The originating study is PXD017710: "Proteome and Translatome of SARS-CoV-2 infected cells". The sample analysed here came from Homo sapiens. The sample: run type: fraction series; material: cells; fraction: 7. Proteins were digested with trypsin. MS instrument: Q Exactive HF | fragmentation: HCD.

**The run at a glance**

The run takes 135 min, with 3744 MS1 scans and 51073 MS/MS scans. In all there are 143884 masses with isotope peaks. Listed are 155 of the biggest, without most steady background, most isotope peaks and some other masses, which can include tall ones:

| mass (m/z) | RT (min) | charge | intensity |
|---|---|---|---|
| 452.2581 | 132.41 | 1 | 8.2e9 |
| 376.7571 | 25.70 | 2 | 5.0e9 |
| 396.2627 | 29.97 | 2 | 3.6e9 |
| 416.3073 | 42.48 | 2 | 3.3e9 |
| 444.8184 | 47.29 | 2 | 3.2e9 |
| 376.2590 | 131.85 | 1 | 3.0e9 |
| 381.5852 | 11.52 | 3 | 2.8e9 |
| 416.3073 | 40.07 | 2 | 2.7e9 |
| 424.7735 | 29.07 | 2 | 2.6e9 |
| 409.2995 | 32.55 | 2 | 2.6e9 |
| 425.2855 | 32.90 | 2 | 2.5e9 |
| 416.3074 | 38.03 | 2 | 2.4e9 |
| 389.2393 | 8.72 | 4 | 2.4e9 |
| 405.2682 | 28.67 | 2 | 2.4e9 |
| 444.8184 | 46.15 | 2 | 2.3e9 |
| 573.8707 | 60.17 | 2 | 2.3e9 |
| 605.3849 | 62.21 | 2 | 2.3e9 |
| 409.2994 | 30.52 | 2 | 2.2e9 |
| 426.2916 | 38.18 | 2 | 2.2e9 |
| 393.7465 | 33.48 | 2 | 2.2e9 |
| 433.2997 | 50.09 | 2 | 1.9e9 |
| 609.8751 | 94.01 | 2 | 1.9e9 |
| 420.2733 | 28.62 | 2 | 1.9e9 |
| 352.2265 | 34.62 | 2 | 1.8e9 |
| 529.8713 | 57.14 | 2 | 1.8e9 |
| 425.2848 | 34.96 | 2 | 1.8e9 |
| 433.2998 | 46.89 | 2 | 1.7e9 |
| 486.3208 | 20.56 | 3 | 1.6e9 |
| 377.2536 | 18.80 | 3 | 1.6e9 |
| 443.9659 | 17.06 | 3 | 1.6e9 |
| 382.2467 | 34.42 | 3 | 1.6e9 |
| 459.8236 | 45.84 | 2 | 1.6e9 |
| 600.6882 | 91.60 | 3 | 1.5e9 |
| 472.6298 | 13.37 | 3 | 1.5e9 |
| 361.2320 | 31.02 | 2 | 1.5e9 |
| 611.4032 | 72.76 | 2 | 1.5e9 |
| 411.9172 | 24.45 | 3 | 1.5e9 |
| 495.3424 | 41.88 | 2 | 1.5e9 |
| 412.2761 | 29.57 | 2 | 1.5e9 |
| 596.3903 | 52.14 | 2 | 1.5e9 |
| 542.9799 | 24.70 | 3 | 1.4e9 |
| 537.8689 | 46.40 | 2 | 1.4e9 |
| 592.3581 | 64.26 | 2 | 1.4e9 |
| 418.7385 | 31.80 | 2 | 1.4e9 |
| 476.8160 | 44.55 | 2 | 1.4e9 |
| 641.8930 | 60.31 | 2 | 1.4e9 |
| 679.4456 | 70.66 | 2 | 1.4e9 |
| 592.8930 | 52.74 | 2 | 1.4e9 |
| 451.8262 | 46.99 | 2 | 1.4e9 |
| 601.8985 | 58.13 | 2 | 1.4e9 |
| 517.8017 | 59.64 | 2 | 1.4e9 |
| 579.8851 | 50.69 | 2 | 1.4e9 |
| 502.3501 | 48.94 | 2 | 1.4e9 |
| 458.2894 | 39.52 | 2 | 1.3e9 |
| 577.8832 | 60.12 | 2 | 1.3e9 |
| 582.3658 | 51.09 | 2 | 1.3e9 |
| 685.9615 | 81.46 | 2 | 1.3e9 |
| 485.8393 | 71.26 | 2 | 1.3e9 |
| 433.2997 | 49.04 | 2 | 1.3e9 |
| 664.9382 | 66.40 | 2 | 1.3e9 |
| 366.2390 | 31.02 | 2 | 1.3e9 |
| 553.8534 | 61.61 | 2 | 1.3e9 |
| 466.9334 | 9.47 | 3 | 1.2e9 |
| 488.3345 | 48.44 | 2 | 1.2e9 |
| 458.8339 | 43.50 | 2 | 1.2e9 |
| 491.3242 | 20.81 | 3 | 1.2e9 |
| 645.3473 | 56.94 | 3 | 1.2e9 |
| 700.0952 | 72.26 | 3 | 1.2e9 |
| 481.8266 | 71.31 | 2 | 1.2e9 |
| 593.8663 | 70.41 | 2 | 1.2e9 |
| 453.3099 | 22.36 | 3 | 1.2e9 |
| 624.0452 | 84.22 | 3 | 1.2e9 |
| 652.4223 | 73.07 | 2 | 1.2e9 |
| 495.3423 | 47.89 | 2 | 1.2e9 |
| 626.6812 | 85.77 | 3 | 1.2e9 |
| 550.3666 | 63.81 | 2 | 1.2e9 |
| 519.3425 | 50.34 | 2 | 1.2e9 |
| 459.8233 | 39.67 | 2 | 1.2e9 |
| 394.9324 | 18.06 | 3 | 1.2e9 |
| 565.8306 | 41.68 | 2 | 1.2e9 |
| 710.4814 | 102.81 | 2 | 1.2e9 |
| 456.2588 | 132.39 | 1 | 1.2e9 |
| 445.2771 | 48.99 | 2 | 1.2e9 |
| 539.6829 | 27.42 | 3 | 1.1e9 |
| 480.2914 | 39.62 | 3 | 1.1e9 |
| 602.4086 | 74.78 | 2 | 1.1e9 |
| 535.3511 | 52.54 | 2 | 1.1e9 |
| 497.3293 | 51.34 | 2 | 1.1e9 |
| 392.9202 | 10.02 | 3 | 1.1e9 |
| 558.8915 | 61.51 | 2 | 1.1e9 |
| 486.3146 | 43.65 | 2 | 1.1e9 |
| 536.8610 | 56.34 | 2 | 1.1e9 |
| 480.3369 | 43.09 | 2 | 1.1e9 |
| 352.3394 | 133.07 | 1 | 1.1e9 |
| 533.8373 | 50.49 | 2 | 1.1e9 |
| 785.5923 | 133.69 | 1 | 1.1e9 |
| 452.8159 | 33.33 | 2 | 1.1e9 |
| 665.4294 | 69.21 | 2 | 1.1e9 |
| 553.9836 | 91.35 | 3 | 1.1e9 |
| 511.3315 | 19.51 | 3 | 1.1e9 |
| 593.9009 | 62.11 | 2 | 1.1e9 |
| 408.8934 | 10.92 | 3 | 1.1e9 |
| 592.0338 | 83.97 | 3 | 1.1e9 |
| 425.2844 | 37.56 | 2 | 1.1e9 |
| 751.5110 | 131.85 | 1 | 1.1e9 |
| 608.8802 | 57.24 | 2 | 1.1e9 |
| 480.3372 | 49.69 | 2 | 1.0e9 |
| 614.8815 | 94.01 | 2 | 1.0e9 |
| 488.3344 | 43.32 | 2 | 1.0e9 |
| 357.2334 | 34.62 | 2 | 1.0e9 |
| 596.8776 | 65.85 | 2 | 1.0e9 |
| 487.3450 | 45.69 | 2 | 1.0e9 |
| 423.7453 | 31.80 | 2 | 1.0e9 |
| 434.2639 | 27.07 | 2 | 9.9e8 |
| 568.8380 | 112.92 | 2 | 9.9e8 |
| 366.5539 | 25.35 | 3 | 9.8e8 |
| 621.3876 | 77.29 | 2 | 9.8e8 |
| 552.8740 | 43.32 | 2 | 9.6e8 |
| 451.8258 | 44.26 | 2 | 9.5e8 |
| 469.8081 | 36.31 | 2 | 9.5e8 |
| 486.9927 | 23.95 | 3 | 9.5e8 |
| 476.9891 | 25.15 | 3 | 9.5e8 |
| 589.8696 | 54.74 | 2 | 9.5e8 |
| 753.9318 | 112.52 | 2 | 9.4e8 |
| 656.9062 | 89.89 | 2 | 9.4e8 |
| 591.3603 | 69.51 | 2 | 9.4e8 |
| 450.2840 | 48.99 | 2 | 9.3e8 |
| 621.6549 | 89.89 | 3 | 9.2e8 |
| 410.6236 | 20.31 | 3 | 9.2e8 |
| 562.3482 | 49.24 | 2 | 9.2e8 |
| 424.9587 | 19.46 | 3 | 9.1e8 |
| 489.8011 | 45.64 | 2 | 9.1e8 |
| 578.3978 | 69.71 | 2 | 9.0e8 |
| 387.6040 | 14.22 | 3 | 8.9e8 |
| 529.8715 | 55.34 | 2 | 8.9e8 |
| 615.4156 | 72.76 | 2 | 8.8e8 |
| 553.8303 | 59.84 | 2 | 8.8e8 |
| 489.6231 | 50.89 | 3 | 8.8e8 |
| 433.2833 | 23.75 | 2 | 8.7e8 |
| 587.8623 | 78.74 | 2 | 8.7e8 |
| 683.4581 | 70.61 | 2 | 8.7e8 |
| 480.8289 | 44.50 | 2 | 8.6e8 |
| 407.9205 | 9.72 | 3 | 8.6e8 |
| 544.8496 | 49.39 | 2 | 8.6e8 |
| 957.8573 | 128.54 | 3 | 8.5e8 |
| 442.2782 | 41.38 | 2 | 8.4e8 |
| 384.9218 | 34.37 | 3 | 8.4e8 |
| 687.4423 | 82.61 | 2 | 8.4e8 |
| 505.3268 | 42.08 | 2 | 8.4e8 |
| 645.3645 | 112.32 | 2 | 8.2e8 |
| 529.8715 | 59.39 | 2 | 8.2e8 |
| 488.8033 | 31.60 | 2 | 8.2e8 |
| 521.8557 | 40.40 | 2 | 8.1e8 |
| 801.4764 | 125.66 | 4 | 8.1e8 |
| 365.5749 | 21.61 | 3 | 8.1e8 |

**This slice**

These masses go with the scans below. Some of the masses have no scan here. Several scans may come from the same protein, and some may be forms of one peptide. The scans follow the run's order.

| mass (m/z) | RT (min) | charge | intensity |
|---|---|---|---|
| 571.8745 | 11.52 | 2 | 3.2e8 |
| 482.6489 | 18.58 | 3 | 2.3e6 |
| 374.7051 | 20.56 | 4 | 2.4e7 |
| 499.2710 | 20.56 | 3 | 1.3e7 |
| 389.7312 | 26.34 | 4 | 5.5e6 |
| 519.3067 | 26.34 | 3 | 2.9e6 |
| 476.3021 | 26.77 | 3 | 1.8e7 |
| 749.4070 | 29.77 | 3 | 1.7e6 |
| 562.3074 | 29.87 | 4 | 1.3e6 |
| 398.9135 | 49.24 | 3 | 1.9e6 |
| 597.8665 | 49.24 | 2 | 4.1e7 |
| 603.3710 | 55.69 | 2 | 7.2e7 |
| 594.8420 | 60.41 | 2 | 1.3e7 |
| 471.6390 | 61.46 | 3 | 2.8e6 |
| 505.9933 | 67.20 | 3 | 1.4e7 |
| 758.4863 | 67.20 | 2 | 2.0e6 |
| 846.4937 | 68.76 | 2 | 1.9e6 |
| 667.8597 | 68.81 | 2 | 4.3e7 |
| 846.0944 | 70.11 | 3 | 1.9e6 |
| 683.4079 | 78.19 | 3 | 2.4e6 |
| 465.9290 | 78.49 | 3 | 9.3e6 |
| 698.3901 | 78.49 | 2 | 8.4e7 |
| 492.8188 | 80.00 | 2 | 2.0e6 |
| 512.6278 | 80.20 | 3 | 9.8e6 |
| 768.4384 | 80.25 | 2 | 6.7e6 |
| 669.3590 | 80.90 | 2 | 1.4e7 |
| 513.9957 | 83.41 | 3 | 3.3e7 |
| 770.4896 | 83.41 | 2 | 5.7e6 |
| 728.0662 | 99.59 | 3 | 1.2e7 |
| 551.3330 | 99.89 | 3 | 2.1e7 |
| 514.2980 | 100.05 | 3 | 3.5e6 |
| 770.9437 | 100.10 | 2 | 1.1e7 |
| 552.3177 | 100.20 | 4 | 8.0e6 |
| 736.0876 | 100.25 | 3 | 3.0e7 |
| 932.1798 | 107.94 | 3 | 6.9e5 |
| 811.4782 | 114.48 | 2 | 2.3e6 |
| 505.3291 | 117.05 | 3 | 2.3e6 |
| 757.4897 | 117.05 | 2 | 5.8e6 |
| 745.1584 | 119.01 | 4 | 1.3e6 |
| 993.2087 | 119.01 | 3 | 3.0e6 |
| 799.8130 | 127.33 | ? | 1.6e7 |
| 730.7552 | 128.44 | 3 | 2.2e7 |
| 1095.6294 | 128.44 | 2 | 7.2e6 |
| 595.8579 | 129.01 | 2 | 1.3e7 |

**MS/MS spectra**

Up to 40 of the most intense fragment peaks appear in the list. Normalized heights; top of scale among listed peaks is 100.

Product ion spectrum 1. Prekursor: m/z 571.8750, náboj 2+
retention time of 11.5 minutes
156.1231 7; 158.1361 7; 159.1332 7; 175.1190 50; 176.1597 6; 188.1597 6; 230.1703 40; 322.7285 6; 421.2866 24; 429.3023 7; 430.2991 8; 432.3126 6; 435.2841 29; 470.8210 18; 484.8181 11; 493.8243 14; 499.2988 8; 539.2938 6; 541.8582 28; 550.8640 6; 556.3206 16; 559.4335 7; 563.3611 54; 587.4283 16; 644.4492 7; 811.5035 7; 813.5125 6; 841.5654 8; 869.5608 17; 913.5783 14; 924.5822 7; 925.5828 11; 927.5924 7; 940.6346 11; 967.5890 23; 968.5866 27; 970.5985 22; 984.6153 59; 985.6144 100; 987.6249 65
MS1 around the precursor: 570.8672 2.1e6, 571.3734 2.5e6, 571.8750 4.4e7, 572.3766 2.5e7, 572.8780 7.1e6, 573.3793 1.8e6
Proposed sequence: none found

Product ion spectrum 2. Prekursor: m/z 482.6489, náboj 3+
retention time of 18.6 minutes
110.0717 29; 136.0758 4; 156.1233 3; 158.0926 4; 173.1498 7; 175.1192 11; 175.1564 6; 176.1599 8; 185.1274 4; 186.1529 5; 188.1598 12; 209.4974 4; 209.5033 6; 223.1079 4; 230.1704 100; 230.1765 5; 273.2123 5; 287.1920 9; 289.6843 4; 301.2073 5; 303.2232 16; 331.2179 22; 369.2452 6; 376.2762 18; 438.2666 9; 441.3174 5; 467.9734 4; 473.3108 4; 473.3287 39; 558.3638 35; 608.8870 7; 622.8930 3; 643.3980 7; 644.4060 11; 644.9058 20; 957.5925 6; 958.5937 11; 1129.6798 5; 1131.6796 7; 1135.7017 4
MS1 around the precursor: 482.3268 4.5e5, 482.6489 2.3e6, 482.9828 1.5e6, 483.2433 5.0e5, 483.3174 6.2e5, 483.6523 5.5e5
Proposed sequence: (+229.16)-TPSTK(+229.16)PK(+229.16)
Match probability: 0.90
Interpreted peaks:
230.17 whole tag
303.22 a1
331.22 b1
376.28 y1
473.33 y2
558.36 y6++
643.40 int PSTK(+229.16)

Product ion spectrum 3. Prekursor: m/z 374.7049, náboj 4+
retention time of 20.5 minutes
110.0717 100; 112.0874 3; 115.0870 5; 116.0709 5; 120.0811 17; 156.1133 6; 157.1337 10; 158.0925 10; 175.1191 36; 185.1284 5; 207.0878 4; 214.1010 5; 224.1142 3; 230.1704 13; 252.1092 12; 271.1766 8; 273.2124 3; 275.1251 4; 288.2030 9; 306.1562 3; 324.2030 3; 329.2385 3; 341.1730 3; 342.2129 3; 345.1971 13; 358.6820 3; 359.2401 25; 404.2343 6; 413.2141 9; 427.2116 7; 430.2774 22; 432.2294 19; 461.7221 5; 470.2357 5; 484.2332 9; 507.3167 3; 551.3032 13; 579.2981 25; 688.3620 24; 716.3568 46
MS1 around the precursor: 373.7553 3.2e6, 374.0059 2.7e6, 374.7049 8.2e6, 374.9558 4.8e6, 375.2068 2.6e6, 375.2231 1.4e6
Proposed sequence: (+229.16)-DSFHHNVAALR
Match probability: 0.99
Interpreted peaks:
110.07 imm H
112.09 imm R-NH3
120.08 imm F
157.13 int AL-CO
158.09 y1-NH3
175.12 y1
185.13 int AL
224.11 int HN-CO
230.17 whole tag
252.11 int HN
271.18 y2-NH3
275.13 int HH
288.20 y2
342.21 y3-NH3
345.20 b1
358.68 b4++
359.24 y3
404.23 a2
427.21 b5++
430.28 y4
432.23 b2
484.23 b6++
551.30 a3
579.30 b3
688.36 a4
716.36 b4

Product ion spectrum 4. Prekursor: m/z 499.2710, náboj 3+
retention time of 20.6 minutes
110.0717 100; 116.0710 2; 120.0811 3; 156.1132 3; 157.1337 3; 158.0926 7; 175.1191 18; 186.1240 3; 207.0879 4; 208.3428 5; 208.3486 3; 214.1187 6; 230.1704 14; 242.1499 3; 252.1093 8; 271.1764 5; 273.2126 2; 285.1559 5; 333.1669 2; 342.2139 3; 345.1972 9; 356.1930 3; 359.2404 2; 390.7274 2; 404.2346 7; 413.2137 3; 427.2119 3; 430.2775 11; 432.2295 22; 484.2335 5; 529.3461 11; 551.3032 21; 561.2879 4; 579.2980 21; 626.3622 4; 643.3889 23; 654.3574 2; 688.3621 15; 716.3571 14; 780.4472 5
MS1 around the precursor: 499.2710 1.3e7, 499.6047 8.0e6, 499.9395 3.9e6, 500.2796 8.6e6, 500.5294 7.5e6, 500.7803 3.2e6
Same neutral mass as scan 3, in a different charge state and at about the same time. Shared peaks include that scan's b2, b3, b4, b5++, b6++, y1, y3 and y4.
Proposed sequence: (+229.16)-DSFHHNVAALR
Match probability: 0.99
Interpreted peaks:
110.07 imm H
120.08 imm F
158.09 y1-NH3
175.12 y1
186.12 int NV-CO
214.12 int NV
230.17 whole tag
242.15 int VAA
252.11 int HN
271.18 y2-NH3
285.16 int NVA
342.21 y3-NH3
345.20 b1
356.19 int NVAA
359.24 y3
390.73 y7++
404.23 a2
427.21 b5++
430.28 y4
432.23 b2
484.23 b6++
529.35 y5
551.30 a3
561.29 b3-H2O
579.30 b3
626.36 y6-NH3
643.39 y6
688.36 a4
716.36 b4
780.45 y7

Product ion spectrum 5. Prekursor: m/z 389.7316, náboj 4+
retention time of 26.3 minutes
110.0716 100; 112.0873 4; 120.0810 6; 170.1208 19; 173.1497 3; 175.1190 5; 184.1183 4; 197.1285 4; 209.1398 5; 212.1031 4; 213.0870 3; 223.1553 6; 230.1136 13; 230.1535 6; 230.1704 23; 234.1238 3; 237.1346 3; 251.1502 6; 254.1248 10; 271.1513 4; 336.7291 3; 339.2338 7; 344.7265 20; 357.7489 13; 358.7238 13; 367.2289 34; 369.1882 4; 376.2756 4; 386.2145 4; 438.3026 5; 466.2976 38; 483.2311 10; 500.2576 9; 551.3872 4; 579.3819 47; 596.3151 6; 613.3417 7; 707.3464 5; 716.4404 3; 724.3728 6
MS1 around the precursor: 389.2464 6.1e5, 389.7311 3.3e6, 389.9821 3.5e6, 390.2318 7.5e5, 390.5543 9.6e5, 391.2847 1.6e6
Proposed sequence: (+229.16)-HVLHVQLNRPN
Match probability: 0.99
Interpreted peaks:
110.07 imm H
112.09 imm R-NH3
184.12 b1++
209.14 int HV-CO
212.10 y2-H2O
213.09 y2-NH3
223.16 int LH-CO
230.11 y2
230.17 whole tag
237.13 int HV
251.15 int LH
271.15 int NR
339.23 a1
358.72 b4++
367.23 b1
369.19 y3-NH3
386.21 y3
438.30 a2
466.30 b2
483.23 y4-NH3
500.26 y4
551.39 a3
579.38 b3
596.32 y5-NH3
613.34 y5
716.44 b4
724.37 y6-NH3

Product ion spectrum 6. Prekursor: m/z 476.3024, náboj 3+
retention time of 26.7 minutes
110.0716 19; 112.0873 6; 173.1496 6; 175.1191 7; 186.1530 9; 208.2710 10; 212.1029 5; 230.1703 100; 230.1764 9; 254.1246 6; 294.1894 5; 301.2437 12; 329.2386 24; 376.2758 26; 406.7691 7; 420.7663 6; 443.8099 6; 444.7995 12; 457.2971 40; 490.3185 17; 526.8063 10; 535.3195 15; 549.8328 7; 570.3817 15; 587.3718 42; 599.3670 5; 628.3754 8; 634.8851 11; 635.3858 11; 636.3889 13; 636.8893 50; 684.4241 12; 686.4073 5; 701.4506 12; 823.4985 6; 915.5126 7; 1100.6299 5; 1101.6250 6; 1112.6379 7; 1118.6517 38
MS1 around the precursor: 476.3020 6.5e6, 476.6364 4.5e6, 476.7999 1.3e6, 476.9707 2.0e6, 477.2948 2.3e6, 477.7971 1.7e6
Proposed sequence: (+229.16)-VQLNRPNK(+229.16)
Match probability: 0.99
Interpreted peaks:
112.09 imm R-NH3
230.17 whole tag
294.19 y3++
301.24 a1
329.24 b1
376.28 y1
420.77 b5++
457.30 b2
490.32 y2
549.83 y7++
570.38 b3
587.37 y3
684.42 b4
823.50 b5-NH3

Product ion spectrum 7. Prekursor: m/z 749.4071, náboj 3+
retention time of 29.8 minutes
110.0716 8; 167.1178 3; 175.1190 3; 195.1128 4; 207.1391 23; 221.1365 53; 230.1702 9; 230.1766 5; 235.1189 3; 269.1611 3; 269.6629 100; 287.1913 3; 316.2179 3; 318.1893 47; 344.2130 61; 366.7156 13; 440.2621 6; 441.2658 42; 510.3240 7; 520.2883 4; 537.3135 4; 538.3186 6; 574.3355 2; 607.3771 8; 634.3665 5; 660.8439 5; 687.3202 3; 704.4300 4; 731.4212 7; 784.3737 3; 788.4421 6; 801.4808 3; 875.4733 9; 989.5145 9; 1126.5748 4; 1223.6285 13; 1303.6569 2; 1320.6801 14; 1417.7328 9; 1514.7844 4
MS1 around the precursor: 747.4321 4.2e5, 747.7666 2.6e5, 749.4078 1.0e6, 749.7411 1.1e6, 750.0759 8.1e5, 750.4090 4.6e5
Proposed sequence: (+229.16)-GGPPPPPPPPHNSGPPPPPAR
Match probability: 0.99
Interpreted peaks:
110.07 imm H
167.12 int PP-CO
175.12 y1
195.11 int PP
230.17 whole tag
235.12 int PH
269.16 y5++
287.19 b1
316.22 a2
344.21 b2
440.26 y4
441.27 b3
510.32 a4
520.29 y5-NH3
537.31 y5
538.32 b4
634.37 y6
660.84 y13++
731.42 y7
788.44 y8
875.47 y9
989.51 y10
1126.57 y11
1223.63 y12
1303.66 y13-NH3
1320.68 y13
1417.73 y14
1514.78 y15

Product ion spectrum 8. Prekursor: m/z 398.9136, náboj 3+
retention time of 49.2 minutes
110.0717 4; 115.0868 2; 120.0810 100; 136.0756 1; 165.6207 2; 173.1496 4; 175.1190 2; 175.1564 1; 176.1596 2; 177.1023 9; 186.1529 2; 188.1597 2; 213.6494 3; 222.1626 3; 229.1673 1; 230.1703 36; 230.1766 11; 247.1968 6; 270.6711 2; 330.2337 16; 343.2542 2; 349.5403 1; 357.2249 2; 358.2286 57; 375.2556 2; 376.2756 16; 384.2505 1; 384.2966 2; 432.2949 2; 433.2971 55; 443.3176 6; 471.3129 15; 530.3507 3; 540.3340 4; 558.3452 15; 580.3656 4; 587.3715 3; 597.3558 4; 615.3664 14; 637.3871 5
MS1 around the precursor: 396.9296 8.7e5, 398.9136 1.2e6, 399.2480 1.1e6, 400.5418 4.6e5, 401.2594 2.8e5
Proposed sequence: (+229.16)-QISGFGK(+229.16)
Match probability: 0.99
Interpreted peaks:
120.08 imm F
230.17 whole tag
330.23 a1
358.23 b1
376.28 y1
433.30 y2
443.32 a2
471.31 b2
530.35 a3
540.33 b3-H2O
558.35 b3
580.37 y3
587.37 a4
597.36 b4-H2O
615.37 b4
637.39 y4

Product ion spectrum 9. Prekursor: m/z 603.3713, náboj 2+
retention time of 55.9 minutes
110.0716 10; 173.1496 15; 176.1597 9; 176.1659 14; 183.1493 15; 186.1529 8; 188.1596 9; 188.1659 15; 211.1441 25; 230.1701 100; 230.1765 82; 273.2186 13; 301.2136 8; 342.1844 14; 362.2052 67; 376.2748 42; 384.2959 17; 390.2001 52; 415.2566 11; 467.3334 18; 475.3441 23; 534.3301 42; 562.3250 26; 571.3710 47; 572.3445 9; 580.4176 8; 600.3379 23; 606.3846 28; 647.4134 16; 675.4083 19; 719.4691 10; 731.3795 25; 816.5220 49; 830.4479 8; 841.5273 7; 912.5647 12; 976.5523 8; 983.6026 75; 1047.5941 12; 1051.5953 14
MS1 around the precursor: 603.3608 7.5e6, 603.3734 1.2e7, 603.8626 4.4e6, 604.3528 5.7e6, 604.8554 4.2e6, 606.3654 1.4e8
Proposed sequence: unassigned

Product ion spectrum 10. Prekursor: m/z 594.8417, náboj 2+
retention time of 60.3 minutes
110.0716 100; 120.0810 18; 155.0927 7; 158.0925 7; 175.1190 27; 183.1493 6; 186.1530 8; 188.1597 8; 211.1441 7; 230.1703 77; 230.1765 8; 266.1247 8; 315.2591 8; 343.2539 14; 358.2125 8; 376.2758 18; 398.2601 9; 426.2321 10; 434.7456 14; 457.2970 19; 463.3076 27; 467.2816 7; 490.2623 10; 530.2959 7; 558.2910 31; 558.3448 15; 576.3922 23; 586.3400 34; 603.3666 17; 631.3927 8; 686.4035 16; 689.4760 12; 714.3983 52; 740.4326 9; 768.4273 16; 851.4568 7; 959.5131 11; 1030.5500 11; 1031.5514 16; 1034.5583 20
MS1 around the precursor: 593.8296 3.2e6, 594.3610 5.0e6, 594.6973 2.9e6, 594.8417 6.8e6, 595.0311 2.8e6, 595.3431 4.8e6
Proposed sequence: (+229.16)-PAC(+57.02)PLFVR
Match probability: 0.98
Interpreted peaks:
120.08 imm F
158.09 y1-NH3
175.12 y1
230.17 whole tag
358.21 int PLF
398.26 b2
530.30 a3
558.29 b3
631.39 y5
740.43 a5
768.43 b5

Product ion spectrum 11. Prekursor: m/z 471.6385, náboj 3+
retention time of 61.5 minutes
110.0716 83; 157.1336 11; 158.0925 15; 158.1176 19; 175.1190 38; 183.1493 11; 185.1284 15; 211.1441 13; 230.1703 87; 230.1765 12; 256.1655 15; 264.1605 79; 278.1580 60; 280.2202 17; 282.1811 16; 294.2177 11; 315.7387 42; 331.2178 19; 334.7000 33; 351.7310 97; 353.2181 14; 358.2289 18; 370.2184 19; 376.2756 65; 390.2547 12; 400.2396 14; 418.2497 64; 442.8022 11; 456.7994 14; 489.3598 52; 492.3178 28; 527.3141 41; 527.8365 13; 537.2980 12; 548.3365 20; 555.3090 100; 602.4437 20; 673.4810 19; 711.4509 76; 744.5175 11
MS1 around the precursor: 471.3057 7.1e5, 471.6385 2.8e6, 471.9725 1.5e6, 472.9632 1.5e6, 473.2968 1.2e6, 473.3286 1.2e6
Proposed sequence: (+229.16)-TSHLAALLK(+229.16) with an M+1 precursor
Match probability: 0.90
Interpreted peaks:
110.07 imm H
157.13 int LA-CO
185.13 int LA
230.17 whole tag
256.17 int LAA
278.16 b3++
331.22 b1
334.70 b4++
370.22 b5++
376.28 y1
390.25 a2
400.24 b2-H2O
418.25 b2
489.36 y2
527.31 a3
537.30 b3-H2O
555.31 b3
602.44 y3
673.48 y4
744.52 y5

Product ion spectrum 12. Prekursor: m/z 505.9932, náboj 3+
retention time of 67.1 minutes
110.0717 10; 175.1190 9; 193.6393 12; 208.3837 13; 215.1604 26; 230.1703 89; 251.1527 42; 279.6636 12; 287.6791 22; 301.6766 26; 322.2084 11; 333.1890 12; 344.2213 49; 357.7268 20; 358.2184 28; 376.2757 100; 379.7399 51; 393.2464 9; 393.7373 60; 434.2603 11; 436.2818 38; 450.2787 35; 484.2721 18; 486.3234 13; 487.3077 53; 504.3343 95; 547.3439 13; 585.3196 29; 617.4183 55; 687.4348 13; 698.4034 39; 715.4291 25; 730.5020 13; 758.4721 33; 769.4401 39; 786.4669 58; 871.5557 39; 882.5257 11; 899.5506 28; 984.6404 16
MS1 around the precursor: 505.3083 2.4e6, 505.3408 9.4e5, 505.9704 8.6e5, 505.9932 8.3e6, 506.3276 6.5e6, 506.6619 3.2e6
Proposed sequence: (+229.16)-RDTLALLQK(+229.16)
Match probability: 0.99
Interpreted peaks:
193.64 b1++
230.17 whole tag
251.15 b2++
301.68 b3++
358.22 b4++
376.28 y1
393.74 b5++
450.28 b6++
484.27 b2-NH3
486.32 y2-H2O
487.31 y2-NH3
504.33 y2
585.32 b3-NH3
617.42 y3
687.43 a4
698.40 b4-NH3
715.43 b4
730.50 y4
758.47 a5
769.44 b5-NH3
786.47 b5
871.56 a6
882.53 b6-NH3
899.55 b6

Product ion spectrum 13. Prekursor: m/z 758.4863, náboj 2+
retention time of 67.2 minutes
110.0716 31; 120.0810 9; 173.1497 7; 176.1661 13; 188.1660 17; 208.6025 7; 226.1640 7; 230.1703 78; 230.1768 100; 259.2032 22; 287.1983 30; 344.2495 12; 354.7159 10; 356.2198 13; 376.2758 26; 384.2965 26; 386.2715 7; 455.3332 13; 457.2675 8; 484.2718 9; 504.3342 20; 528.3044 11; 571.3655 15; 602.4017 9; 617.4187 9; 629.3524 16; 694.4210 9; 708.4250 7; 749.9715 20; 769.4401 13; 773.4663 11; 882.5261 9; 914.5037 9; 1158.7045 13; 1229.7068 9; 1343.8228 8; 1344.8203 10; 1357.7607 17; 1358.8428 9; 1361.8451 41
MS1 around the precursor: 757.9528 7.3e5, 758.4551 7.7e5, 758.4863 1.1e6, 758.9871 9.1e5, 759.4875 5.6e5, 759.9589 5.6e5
Same neutral mass as scan 12, in a different charge state and at about the same time. Shared peaks include scan 12's y1, y2 and y3.
Proposed sequence: (+229.16)-RDTLALLQK(+229.16)
Match probability: 0.99
Interpreted peaks:
230.17 whole tag
376.28 y1
386.27 b1
484.27 b2-NH3
504.33 y2
617.42 y3
749.97 precursor-NH3++
769.44 b5-NH3
882.53 b6-NH3

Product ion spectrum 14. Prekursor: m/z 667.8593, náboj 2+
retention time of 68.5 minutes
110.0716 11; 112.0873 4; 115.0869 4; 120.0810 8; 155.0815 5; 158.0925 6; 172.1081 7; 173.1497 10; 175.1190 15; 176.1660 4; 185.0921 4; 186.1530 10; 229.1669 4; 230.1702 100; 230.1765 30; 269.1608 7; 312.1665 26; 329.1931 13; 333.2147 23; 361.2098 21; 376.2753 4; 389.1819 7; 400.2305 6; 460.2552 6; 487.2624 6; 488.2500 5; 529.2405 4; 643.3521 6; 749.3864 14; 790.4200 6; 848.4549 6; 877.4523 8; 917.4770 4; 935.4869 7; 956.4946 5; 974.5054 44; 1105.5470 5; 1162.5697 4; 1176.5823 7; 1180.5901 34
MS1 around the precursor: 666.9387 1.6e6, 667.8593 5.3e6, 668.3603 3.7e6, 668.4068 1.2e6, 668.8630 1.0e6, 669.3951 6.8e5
Proposed sequence: (+229.16)-MPSFGVSAPGR
Match probability: 0.99
Interpreted peaks:
112.09 imm R-NH3
120.08 imm F
155.08 int PG
158.09 y1-NH3
175.12 y1
185.09 int PS
230.17 whole tag
312.17 y3-NH3
329.19 y3
333.21 a1
361.21 b1
389.18 int PSFG
400.23 y4
487.26 y5
488.25 int PSFGV
643.35 y7
749.39 b5
790.42 y8
848.45 b6
877.45 y9
917.48 b7-H2O
935.49 b7
956.49 y10-H2O
974.51 y10

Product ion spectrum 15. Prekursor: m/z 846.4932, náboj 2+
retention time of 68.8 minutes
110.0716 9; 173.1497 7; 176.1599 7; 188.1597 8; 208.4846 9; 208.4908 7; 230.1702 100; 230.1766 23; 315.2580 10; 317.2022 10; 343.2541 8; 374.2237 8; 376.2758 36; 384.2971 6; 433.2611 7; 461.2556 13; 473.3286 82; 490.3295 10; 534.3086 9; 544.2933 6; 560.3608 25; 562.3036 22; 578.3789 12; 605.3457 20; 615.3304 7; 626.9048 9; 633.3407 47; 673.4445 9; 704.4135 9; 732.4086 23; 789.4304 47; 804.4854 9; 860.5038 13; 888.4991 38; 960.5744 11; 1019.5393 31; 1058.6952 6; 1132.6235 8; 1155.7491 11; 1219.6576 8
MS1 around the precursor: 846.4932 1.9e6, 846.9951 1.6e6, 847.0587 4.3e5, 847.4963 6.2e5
Proposed sequence: (+229.16)-SGSTAVGVMISPK(+229.16)
Match probability: 0.99
Interpreted peaks:
230.17 whole tag
317.20 b1
374.22 b2
376.28 y1
433.26 a3
461.26 b3
473.33 y2
534.31 a4
544.29 b4-H2O
560.36 y3
562.30 b4
605.35 a5
615.33 b5-H2O
633.34 b5
673.44 y4
704.41 a6
732.41 b6
789.43 b7
804.49 y5
860.50 a8
888.50 b8
960.57 y7
1019.54 b9
1132.62 b10
1219.66 b11

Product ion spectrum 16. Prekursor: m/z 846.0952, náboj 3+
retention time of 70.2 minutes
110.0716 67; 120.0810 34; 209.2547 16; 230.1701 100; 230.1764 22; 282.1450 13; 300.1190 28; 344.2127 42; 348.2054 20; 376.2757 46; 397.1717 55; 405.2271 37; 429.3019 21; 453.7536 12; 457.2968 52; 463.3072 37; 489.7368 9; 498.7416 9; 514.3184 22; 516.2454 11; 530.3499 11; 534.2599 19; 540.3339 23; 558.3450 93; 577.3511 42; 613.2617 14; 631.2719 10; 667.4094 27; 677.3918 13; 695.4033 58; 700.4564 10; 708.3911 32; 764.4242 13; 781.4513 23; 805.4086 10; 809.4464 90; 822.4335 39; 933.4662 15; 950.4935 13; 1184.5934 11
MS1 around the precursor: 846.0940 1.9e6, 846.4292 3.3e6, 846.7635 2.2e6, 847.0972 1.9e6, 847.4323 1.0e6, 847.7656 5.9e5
Proposed sequence: (+229.16)-NLTHNPPSDFSFQNMNSK(+229.16)
Match probability: 0.99
Interpreted peaks:
110.07 imm H
120.08 imm F
230.17 whole tag
282.15 int PPS
300.12 int PSD
344.21 b1
348.21 b4++
376.28 y1
397.17 int PPSD
405.23 b5++
429.30 a2
453.75 b6++
457.30 b2
463.31 y2
530.35 a3
540.33 b3-H2O
558.35 b3
577.35 y3
631.27 int PPSDFS
667.41 a4
677.39 b4-H2O
695.40 b4
708.39 y4
781.45 a5
805.41 y5-NH3
809.45 b5
822.43 y5
933.47 y6-NH3
950.49 y6
1184.59 y8

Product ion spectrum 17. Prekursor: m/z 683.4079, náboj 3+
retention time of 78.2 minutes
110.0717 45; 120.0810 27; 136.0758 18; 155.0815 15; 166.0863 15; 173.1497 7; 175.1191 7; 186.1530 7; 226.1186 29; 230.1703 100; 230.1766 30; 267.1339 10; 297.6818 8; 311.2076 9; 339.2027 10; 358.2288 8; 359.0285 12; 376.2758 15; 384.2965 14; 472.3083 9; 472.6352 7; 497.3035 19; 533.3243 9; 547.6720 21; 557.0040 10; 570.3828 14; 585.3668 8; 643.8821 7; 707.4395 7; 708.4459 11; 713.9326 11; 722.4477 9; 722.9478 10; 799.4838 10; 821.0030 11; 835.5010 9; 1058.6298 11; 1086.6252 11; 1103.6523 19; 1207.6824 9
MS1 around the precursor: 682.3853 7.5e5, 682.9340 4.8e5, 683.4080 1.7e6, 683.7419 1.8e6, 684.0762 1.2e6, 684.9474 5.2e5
Proposed sequence: (+229.16)-QRPLQAYK(+229.16)PGALTF
Match probability: 0.90
Interpreted peaks:
120.08 imm F
136.08 imm Y
166.09 y1
226.12 int PGA
230.17 whole tag
267.13 y2
297.68 b3-NH3++
339.20 int PLQ
358.23 b1
497.30 b2-NH3
707.44 b4-NH3
713.93 b8-NH3++
722.45 b8++
722.95 b8++ 13C
799.48 b10++
835.50 b5-NH3
1058.63 a7
1086.63 b7

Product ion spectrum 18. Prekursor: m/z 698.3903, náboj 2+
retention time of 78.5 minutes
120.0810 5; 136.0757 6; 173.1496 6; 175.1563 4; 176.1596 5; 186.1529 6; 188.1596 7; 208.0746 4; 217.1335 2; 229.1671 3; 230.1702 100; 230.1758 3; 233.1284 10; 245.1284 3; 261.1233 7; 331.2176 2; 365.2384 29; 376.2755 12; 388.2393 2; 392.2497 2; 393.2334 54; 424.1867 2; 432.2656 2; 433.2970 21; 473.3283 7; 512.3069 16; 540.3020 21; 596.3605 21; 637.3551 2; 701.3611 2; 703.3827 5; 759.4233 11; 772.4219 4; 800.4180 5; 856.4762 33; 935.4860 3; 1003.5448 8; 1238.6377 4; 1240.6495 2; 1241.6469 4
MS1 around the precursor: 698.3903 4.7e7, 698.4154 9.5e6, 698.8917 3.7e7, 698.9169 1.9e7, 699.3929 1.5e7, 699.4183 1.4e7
Proposed sequence: (+229.16)-YFPYYGK(+229.16)
Match probability: 0.99
Interpreted peaks:
120.08 imm F
136.08 imm Y
217.13 int FP-CO
230.17 whole tag
233.13 int PY-CO
245.13 int FP
261.12 int PY
365.24 a1
376.28 y1
393.23 b1
424.19 int PYY
433.30 y2
512.31 a2
540.30 b2
596.36 y3
637.36 b3
759.42 y4
772.42 a4
800.42 b4
856.48 y5
1003.54 y6

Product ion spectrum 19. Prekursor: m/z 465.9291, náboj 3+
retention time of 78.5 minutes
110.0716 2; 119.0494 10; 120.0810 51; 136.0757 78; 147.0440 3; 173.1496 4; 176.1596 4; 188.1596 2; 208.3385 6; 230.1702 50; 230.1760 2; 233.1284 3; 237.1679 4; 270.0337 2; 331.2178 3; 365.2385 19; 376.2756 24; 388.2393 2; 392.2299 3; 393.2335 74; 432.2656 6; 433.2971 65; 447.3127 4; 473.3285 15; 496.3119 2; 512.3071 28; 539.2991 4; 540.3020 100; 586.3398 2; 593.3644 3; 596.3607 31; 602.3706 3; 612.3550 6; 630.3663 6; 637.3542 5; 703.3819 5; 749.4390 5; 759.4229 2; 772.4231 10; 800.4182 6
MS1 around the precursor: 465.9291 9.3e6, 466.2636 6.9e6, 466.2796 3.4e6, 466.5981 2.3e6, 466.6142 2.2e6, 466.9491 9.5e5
The same neutral mass as scan 18, in a different charge state and at about the same time. Shared peaks include scan 18's b1, b2, b3, b4, y1, y2, y3 and y4.
Proposed sequence: (+229.16)-YFPYYGK(+229.16)
Match probability: 0.99
Interpreted peaks:
120.08 imm F
136.08 imm Y
230.17 whole tag
365.24 a1
376.28 y1
393.23 b1
433.30 y2
512.31 a2
540.30 b2
596.36 y3
637.35 b3
759.42 y4
772.42 a4
800.42 b4

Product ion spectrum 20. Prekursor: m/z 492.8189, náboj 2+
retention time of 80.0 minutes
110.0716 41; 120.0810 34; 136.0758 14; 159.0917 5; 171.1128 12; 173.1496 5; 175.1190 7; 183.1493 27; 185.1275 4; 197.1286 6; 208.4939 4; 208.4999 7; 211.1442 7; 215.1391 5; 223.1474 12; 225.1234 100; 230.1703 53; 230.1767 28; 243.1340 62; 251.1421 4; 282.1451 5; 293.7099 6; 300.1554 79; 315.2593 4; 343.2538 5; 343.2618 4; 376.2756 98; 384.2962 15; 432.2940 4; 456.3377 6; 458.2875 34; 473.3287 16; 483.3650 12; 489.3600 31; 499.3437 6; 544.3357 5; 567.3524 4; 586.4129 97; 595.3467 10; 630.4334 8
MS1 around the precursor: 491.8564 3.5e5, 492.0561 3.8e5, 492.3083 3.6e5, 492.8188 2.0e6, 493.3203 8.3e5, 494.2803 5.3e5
Proposed sequence: (+42.01)-SIGVPIK(+229.16)
Match probability: 0.99
Interpreted peaks:
171.11 int IG
183.15 int PI-CO
197.13 int VP
211.14 int PI
215.14 a2
225.12 b2-H2O
230.17 whole tag
243.13 b2
282.15 b3-H2O
300.16 b3
376.28 y1
489.36 y2
586.41 y3

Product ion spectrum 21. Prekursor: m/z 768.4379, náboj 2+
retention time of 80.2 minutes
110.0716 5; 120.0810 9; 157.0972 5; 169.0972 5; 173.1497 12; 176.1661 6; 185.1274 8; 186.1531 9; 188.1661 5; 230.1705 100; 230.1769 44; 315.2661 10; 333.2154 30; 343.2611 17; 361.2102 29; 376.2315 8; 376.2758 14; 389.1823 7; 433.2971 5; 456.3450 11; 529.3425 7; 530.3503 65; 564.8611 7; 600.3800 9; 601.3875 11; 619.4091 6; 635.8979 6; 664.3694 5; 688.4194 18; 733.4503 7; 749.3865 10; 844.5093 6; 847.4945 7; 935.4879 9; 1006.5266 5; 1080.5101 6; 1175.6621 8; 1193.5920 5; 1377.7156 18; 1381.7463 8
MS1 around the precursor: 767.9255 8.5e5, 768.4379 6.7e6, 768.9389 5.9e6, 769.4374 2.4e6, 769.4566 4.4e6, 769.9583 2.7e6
Proposed sequence: (+229.16)-MPSFGVSAPGK(+229.16)
Match probability: 0.99
Interpreted peaks:
120.08 imm F
230.17 whole tag
333.22 a1
361.21 b1
376.28 y1
389.18 int PSFG
433.30 y2
530.35 y3
601.39 y4
688.42 y5
749.39 b5
844.51 y7
935.49 b7
1006.53 b8
1175.66 y10

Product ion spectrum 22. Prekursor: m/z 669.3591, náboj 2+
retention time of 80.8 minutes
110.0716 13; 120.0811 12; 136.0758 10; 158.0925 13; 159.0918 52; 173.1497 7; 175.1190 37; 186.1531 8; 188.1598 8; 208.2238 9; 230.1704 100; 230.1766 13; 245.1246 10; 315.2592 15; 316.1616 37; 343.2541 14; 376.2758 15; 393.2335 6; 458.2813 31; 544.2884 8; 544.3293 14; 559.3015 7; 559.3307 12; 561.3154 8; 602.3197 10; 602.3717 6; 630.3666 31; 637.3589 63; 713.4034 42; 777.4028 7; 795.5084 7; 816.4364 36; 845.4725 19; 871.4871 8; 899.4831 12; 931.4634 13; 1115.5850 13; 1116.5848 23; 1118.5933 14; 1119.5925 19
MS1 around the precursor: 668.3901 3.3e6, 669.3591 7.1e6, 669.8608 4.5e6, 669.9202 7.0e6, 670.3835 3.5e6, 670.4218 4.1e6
Proposed sequence: (+229.16)-LDTAM(+15.99)WLSR
Match probability: 0.99
Interpreted peaks:
158.09 y1-NH3
159.09 imm W
175.12 y1
230.17 whole tag
245.12 y2-NH3
315.26 a1
343.25 b1
458.28 b2
544.29 y4-NH3
559.33 b3
561.32 y4
602.37 a4
630.37 b4
637.36 precursor-CH4SO++
713.40 b5-CH4SO
777.40 b5
816.44 y7-CH4SO
899.48 b6-CH4SO
931.46 y8-CH4SO

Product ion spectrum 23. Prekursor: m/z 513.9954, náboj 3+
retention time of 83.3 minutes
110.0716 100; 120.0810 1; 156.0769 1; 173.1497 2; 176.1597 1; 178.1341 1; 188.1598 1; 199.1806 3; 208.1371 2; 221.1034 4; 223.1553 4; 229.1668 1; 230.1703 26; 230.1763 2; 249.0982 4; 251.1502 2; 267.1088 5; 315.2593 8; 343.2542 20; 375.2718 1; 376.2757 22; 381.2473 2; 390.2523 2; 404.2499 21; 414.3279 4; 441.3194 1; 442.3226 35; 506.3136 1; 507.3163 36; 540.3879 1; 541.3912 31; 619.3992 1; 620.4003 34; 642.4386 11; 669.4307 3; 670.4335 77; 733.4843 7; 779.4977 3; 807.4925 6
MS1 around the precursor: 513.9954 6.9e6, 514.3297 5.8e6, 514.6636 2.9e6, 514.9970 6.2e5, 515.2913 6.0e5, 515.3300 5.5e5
Proposed sequence: (+229.16)-IVVEHIIMK(+229.16)
Match probability: 0.99
Interpreted peaks:
110.07 imm H
223.16 int HI-CO
230.17 whole tag
249.10 int EH-H2O
251.15 int HI
267.11 int EH
315.26 a1
343.25 b1
376.28 y1
404.25 b5++
414.33 a2
442.32 b2
507.32 y2
541.39 b3
620.40 y3
642.44 a4
670.43 b4
733.48 y4
779.50 a5
807.49 b5

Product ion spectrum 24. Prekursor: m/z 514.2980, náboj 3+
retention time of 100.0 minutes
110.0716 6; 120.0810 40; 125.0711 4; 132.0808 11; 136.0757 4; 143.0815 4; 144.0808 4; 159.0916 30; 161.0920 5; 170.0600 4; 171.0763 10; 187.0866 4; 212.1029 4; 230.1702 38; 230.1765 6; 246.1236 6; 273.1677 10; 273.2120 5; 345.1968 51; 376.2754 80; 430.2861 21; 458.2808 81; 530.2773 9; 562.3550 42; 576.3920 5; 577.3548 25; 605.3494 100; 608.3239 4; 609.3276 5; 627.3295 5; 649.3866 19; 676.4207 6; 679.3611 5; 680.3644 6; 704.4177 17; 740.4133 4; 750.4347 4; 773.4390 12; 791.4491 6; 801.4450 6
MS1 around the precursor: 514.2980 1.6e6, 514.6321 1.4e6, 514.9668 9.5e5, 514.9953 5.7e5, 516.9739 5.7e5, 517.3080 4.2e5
Proposed sequence: (+229.16)-DLFVSTSWK(+229.16)
Match probability: 0.99
Interpreted peaks:
120.08 imm F
159.09 imm W
230.17 whole tag
273.17 y2-NH3++
345.20 b1
376.28 y1
430.29 a2
458.28 b2
562.36 y2
577.35 a3
605.35 b3
649.39 y3
676.42 a4
704.42 b4
750.43 y4
773.44 b5-H2O
791.45 b5

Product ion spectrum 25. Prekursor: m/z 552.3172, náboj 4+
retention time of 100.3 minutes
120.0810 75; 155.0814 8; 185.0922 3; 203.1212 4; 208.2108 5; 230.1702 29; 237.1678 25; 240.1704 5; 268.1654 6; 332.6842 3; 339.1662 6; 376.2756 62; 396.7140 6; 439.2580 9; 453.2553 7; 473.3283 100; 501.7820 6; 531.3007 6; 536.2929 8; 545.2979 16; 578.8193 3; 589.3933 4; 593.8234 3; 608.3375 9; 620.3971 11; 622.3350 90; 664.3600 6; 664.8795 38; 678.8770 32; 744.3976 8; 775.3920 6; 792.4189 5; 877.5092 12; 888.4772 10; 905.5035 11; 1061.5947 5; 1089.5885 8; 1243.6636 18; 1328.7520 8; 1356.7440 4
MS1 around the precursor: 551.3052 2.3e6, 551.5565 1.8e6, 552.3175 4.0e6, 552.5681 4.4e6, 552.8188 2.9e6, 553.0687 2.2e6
Proposed sequence: (+229.16)-YRDQIPSPGLMVFPK(+229.16)
Match probability: 0.99
Interpreted peaks:
120.08 imm F
155.08 int PG
185.09 int PS
230.17 whole tag
237.17 y2++
268.17 int PGL
332.68 b3++
339.17 int PSPG
376.28 y1
396.71 b4++
453.26 b5++
473.33 y2
501.78 b6++
536.29 b7-H2O++
545.30 b7++
593.82 b8++
620.40 y3
622.34 b9++
664.36 b3
678.88 b10++
744.40 b11++
775.39 b4-NH3
792.42 b4
877.51 a5
888.48 b5-NH3
905.50 b5
1061.59 a7
1089.59 b7
1243.66 b9
1328.75 a10
1356.74 b10

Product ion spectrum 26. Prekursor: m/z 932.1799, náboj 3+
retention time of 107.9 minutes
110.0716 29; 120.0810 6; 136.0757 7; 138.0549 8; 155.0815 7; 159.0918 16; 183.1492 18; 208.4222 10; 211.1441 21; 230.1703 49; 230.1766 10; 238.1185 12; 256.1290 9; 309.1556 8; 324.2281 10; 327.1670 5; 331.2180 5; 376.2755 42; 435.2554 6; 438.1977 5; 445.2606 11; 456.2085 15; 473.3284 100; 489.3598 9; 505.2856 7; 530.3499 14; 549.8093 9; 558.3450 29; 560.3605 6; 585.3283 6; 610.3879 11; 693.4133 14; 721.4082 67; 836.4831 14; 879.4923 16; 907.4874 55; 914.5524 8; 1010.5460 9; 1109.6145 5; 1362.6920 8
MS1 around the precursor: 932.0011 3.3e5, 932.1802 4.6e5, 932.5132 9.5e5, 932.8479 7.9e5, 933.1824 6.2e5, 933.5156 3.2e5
Proposed sequence: (+229.16)-TNLYWPGTAEPLLVSSPEHPK(+229.16)
Match probability: 0.99
Interpreted peaks:
110.07 imm H
136.08 imm Y
155.08 int PG
159.09 imm W
183.15 int PL-CO
211.14 int PL
230.17 whole tag
238.12 int PGT-H2O
256.13 int PGT
324.23 int PLL
327.17 int PGTA
331.22 b1
376.28 y1
445.26 b2
456.21 int PGTAE
473.33 y2
530.35 a3
558.35 b3
610.39 y3
693.41 a4
721.41 b4
836.48 y5
879.49 a5
907.49 b5
1010.55 y7
1109.61 y8
1362.69 b10

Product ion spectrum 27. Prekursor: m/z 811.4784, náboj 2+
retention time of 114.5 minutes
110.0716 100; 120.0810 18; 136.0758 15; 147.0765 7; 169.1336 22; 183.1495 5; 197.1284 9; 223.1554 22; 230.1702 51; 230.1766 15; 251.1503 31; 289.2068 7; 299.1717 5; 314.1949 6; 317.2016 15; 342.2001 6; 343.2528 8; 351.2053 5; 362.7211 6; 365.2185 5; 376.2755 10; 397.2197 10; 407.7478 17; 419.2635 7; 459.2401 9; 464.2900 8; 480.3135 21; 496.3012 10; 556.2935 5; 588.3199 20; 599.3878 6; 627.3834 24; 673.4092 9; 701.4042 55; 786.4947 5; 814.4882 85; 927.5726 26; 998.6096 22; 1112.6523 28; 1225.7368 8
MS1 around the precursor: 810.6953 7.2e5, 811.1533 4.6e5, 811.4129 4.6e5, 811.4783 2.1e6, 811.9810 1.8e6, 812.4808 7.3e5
Proposed sequence: (+229.16)-SPSSLLIANLHLQ
Match probability: 0.99
Interpreted peaks:
110.07 imm H
147.08 y1
223.16 int LH-CO
230.17 whole tag
251.15 int LH
289.21 a1
299.17 int IAN
317.20 b1
397.22 y3
588.32 b4
673.41 a5
701.40 b5
786.49 a6
814.49 b6
927.57 b7
998.61 b8
1112.65 b9
1225.74 b10

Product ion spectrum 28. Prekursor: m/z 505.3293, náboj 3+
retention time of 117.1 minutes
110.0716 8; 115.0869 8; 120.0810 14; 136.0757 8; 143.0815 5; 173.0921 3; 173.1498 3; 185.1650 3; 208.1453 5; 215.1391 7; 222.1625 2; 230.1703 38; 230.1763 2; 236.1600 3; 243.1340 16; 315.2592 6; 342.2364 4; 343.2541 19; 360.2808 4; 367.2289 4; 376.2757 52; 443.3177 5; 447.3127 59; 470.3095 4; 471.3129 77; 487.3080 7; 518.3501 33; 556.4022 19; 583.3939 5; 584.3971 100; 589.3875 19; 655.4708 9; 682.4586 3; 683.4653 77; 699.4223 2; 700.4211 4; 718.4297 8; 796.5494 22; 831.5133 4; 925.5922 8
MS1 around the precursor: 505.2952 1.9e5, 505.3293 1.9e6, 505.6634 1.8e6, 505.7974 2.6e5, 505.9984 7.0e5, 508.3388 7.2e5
Proposed sequence: (+229.16)-LQLVLEAAAK(+229.16)
Match probability: 0.99
Interpreted peaks:
115.09 int AA-CO
143.08 int AA
215.14 int LE-CO
230.17 whole tag
243.13 int LE
315.26 a1
343.25 b1
376.28 y1
443.32 a2
447.31 y2
471.31 b2
518.35 y3
556.40 a3
584.40 b3
589.39 y4
655.47 a4
683.47 b4
700.42 y5-H2O
718.43 y5
796.55 b5
831.51 y6
925.59 b6

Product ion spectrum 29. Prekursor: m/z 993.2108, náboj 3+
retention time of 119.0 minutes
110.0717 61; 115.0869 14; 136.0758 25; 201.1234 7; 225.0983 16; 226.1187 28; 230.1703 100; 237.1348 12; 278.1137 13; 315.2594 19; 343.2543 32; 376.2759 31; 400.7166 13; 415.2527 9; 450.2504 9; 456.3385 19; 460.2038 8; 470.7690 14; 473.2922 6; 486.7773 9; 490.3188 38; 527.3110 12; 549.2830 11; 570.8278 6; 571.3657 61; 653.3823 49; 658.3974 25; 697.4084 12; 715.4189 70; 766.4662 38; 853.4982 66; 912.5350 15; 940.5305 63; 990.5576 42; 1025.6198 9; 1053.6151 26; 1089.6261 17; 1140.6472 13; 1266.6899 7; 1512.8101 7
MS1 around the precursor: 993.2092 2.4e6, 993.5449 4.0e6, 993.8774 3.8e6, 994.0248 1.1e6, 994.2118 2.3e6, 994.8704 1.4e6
Proposed sequence: (+229.16)-IIDSGPQLSGSLDYNVVHSLYNK(+229.16)
Match probability: 0.99
Interpreted peaks:
110.07 imm H
136.08 imm Y
201.12 int LS
225.10 int HS
226.12 int PQ
230.17 whole tag
237.13 int VH
278.11 int YN
315.26 a1
343.25 b1
376.28 y1
456.34 b2
473.29 y2-NH3
486.78 y6-H2O++
490.32 y2
571.37 b3
653.38 y3
658.40 b4
697.41 b5-H2O
715.42 b5
766.47 y4
853.50 y5
912.54 a7
940.53 b7
990.56 y6
1025.62 a8
1053.62 b8
1089.63 y7
1140.65 b9
1266.69 b11-H2O
1512.81 b13

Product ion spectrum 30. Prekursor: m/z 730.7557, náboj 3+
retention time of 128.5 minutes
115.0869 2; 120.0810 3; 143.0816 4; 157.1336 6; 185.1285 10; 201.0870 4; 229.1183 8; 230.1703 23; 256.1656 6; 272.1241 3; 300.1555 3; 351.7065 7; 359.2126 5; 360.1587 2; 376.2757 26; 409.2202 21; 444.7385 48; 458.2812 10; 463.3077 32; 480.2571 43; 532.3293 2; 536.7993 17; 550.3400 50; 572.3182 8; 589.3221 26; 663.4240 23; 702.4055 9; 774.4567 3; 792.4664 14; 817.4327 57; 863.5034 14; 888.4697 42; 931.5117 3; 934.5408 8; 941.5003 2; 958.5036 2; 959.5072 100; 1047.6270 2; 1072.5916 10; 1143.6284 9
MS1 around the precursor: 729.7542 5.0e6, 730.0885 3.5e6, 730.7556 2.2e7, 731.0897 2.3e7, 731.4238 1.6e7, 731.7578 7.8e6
Proposed sequence: (+229.16)-EVMLDAALALAAEISSK(+229.16)
Match probability: 0.99
Interpreted peaks:
115.09 int AA-CO
143.08 int AA
157.13 int AL-CO
185.13 int AL
201.09 int AE
229.12 int LD
230.17 whole tag
256.17 int AAL
272.12 int AAE
300.16 int LDA
359.21 b1
360.16 int MLD
376.28 y1
458.28 b2
463.31 y2
532.33 y3-H2O
550.34 y3
589.32 b3
663.42 y4
702.41 b4
774.46 y5-H2O
792.47 y5
817.43 b5
863.50 y6
888.47 b6
931.51 a7
934.54 y7
941.50 b7-H2O
959.51 b7
1047.63 y8
1072.59 b8
1143.63 b9

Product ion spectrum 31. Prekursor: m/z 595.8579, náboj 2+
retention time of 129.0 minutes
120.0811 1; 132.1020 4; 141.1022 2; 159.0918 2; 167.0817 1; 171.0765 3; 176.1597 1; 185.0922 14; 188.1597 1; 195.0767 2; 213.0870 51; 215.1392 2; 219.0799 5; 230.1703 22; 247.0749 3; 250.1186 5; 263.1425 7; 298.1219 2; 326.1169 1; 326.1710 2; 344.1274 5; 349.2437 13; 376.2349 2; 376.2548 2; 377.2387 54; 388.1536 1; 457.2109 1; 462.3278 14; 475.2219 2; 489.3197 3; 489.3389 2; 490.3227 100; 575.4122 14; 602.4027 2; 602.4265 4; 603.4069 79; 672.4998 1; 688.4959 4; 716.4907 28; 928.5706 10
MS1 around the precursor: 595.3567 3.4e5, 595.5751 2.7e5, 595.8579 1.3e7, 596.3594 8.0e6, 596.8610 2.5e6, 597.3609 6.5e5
Proposed sequence: (+229.16)-FLILPDML
Match probability: 0.99
Interpreted peaks:
120.08 imm F
132.10 y1
185.09 int PD-CO
213.09 int PD
219.08 int DM-CO
230.17 whole tag
247.07 int DM
263.14 y2
326.17 int LPD
344.13 int PDM
349.24 a1
377.24 b1
457.21 y4-H2O
462.33 a2
475.22 y4
490.32 b2
575.41 a3
603.41 b3
688.50 a4
716.49 b4
928.57 b6

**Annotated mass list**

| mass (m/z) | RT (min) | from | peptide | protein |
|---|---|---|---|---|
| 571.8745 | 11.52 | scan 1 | unassigned | - |
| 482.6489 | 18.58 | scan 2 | (+229.16)-TPSTK(+229.16)PK(+229.16) | SPECC1 |
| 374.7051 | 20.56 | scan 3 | (+229.16)-DSFHHNVAALR | AIFM2 |
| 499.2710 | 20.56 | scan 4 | (+229.16)-DSFHHNVAALR | AIFM2 |
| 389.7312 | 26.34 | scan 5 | (+229.16)-HVLHVQLNRPN | ECH1 |
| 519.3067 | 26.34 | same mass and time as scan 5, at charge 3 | (+229.16)-HVLHVQLNRPN | ECH1 |
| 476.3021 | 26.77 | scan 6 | (+229.16)-VQLNRPNK(+229.16) | ECH1 |
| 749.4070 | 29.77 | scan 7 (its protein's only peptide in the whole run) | (+229.16)-GGPPPPPPPPHNSGPPPPPAR | WASL (rests on one peptide) |
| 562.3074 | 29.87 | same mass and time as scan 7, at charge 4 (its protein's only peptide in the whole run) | (+229.16)-GGPPPPPPPPHNSGPPPPPAR | WASL (rests on one peptide) |
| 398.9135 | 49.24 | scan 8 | (+229.16)-QISGFGK(+229.16) | CD46 |
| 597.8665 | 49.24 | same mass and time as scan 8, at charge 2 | (+229.16)-QISGFGK(+229.16) | CD46 |
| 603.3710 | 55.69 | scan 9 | unassigned | - |
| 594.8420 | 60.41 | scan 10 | (+229.16)-PAC(+57.02)PLFVR | TMEM33 |
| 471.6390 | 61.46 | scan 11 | (+229.16)-TSHLAALLK(+229.16) with an M+1 precursor | - |
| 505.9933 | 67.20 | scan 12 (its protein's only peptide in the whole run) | (+229.16)-RDTLALLQK(+229.16) | CCDC86 (rests on one peptide) |
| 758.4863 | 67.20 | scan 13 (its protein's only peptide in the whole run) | (+229.16)-RDTLALLQK(+229.16) | CCDC86 (rests on one peptide) |
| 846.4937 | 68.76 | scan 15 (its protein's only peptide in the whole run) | (+229.16)-SGSTAVGVMISPK(+229.16) | PPM1B (rests on one peptide) |
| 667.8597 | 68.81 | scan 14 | (+229.16)-MPSFGVSAPGR | AHNAK2 |
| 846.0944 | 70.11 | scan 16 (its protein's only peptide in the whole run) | (+229.16)-NLTHNPPSDFSFQNMNSK(+229.16) | STK38L (rests on one peptide) |
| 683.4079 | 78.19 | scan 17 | (+229.16)-QRPLQAYK(+229.16)PGALTF | AIFM2 |
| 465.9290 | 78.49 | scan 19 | (+229.16)-YFPYYGK(+229.16) | ATP1B3 (or a close relative) |
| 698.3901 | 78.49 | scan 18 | (+229.16)-YFPYYGK(+229.16) | ATP1B3 (or a close relative) |
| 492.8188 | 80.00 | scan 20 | (+42.01)-SIGVPIK(+229.16) | SNRPD3 |
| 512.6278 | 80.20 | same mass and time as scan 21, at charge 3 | (+229.16)-MPSFGVSAPGK(+229.16) | AHNAK2 |
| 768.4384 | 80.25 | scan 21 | (+229.16)-MPSFGVSAPGK(+229.16) | AHNAK2 |
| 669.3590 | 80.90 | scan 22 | (+229.16)-LDTAM(+15.99)WLSR | TMEM33 |
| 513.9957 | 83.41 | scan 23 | (+229.16)-IVVEHIIMK(+229.16) | TMEM33 |
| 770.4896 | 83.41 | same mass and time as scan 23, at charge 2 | (+229.16)-IVVEHIIMK(+229.16) | TMEM33 |
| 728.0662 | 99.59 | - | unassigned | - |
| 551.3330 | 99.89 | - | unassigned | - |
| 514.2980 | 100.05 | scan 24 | (+229.16)-DLFVSTSWK(+229.16) | AIFM2 |
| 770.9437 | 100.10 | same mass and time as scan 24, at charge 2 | (+229.16)-DLFVSTSWK(+229.16) | AIFM2 |
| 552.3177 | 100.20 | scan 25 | (+229.16)-YRDQIPSPGLMVFPK(+229.16) | ATP1B3 |
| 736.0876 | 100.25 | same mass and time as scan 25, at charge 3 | (+229.16)-YRDQIPSPGLMVFPK(+229.16) | ATP1B3 |
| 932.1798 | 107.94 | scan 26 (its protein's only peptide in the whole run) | (+229.16)-TNLYWPGTAEPLLVSSPEHPK(+229.16) | SGSH (rests on one peptide) |
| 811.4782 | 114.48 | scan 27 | (+229.16)-SPSSLLIANLHLQ | FAM91A1 |
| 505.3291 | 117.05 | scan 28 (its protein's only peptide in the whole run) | (+229.16)-LQLVLEAAAK(+229.16) | RSRC1 (rests on one peptide) |
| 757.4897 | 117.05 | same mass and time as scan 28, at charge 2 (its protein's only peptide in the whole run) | (+229.16)-LQLVLEAAAK(+229.16) | RSRC1 (rests on one peptide) |
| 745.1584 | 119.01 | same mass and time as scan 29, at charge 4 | (+229.16)-IIDSGPQLSGSLDYNVVHSLYNK(+229.16) | FAM91A1 |
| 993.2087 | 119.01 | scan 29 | (+229.16)-IIDSGPQLSGSLDYNVVHSLYNK(+229.16) | FAM91A1 |
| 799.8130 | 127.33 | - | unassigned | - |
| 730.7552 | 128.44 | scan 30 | (+229.16)-EVMLDAALALAAEISSK(+229.16) | ECH1 |
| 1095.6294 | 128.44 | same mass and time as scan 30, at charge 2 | (+229.16)-EVMLDAALALAAEISSK(+229.16) | ECH1 |
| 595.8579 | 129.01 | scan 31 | (+229.16)-FLILPDML | SNRPD3 |

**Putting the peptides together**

- Scans 3, 4, 17 and 24: 3 peptides of Ferroptosis suppressor protein 1 (AIFM2, Q9BRQ8). These scans cover residues 44-54, 315-328 and 358-366 of its 373 residues.
- Scans 5, 6 and 30: 3 peptides of Delta(3,5)-Delta(2,4)-dienoyl-CoA isomerase, mitochondrial (ECH1, Q13011). These scans cover residues 66-77 and 251-267 of its 328 residues.
- Scans 10, 22 and 23: 3 peptides of Transmembrane protein 33 (TMEM33, P57088). These scans cover residues 23-31 and 213-229 of its 247 residues.
- Scans 14 and 21: 2 peptides of Protein AHNAK2 (AHNAK2, Q8IVF2). These scans cover residues 840-850 and 1995-2005 of its 5795 residues.
- Scans 18, 19 and 25: 2 peptides of Sodium/potassium-transporting ATPase subunit beta-3 (ATP1B3, P54709). These scans cover residues 72-86 and 214-220 of its 279 residues. 1 of the peptides could also come from a close relative.
- Scans 20 and 31: 2 peptides of Small nuclear ribonucleoprotein Sm D3 (SNRPD3, P62318). These scans cover residues 2-8 and 70-77 of its 126 residues.
- Scans 27 and 29: 2 peptides of Protein FAM91A1 (FAM91A1, Q658Y4). These scans cover residues 196-218 and 826-838 of its 838 residues.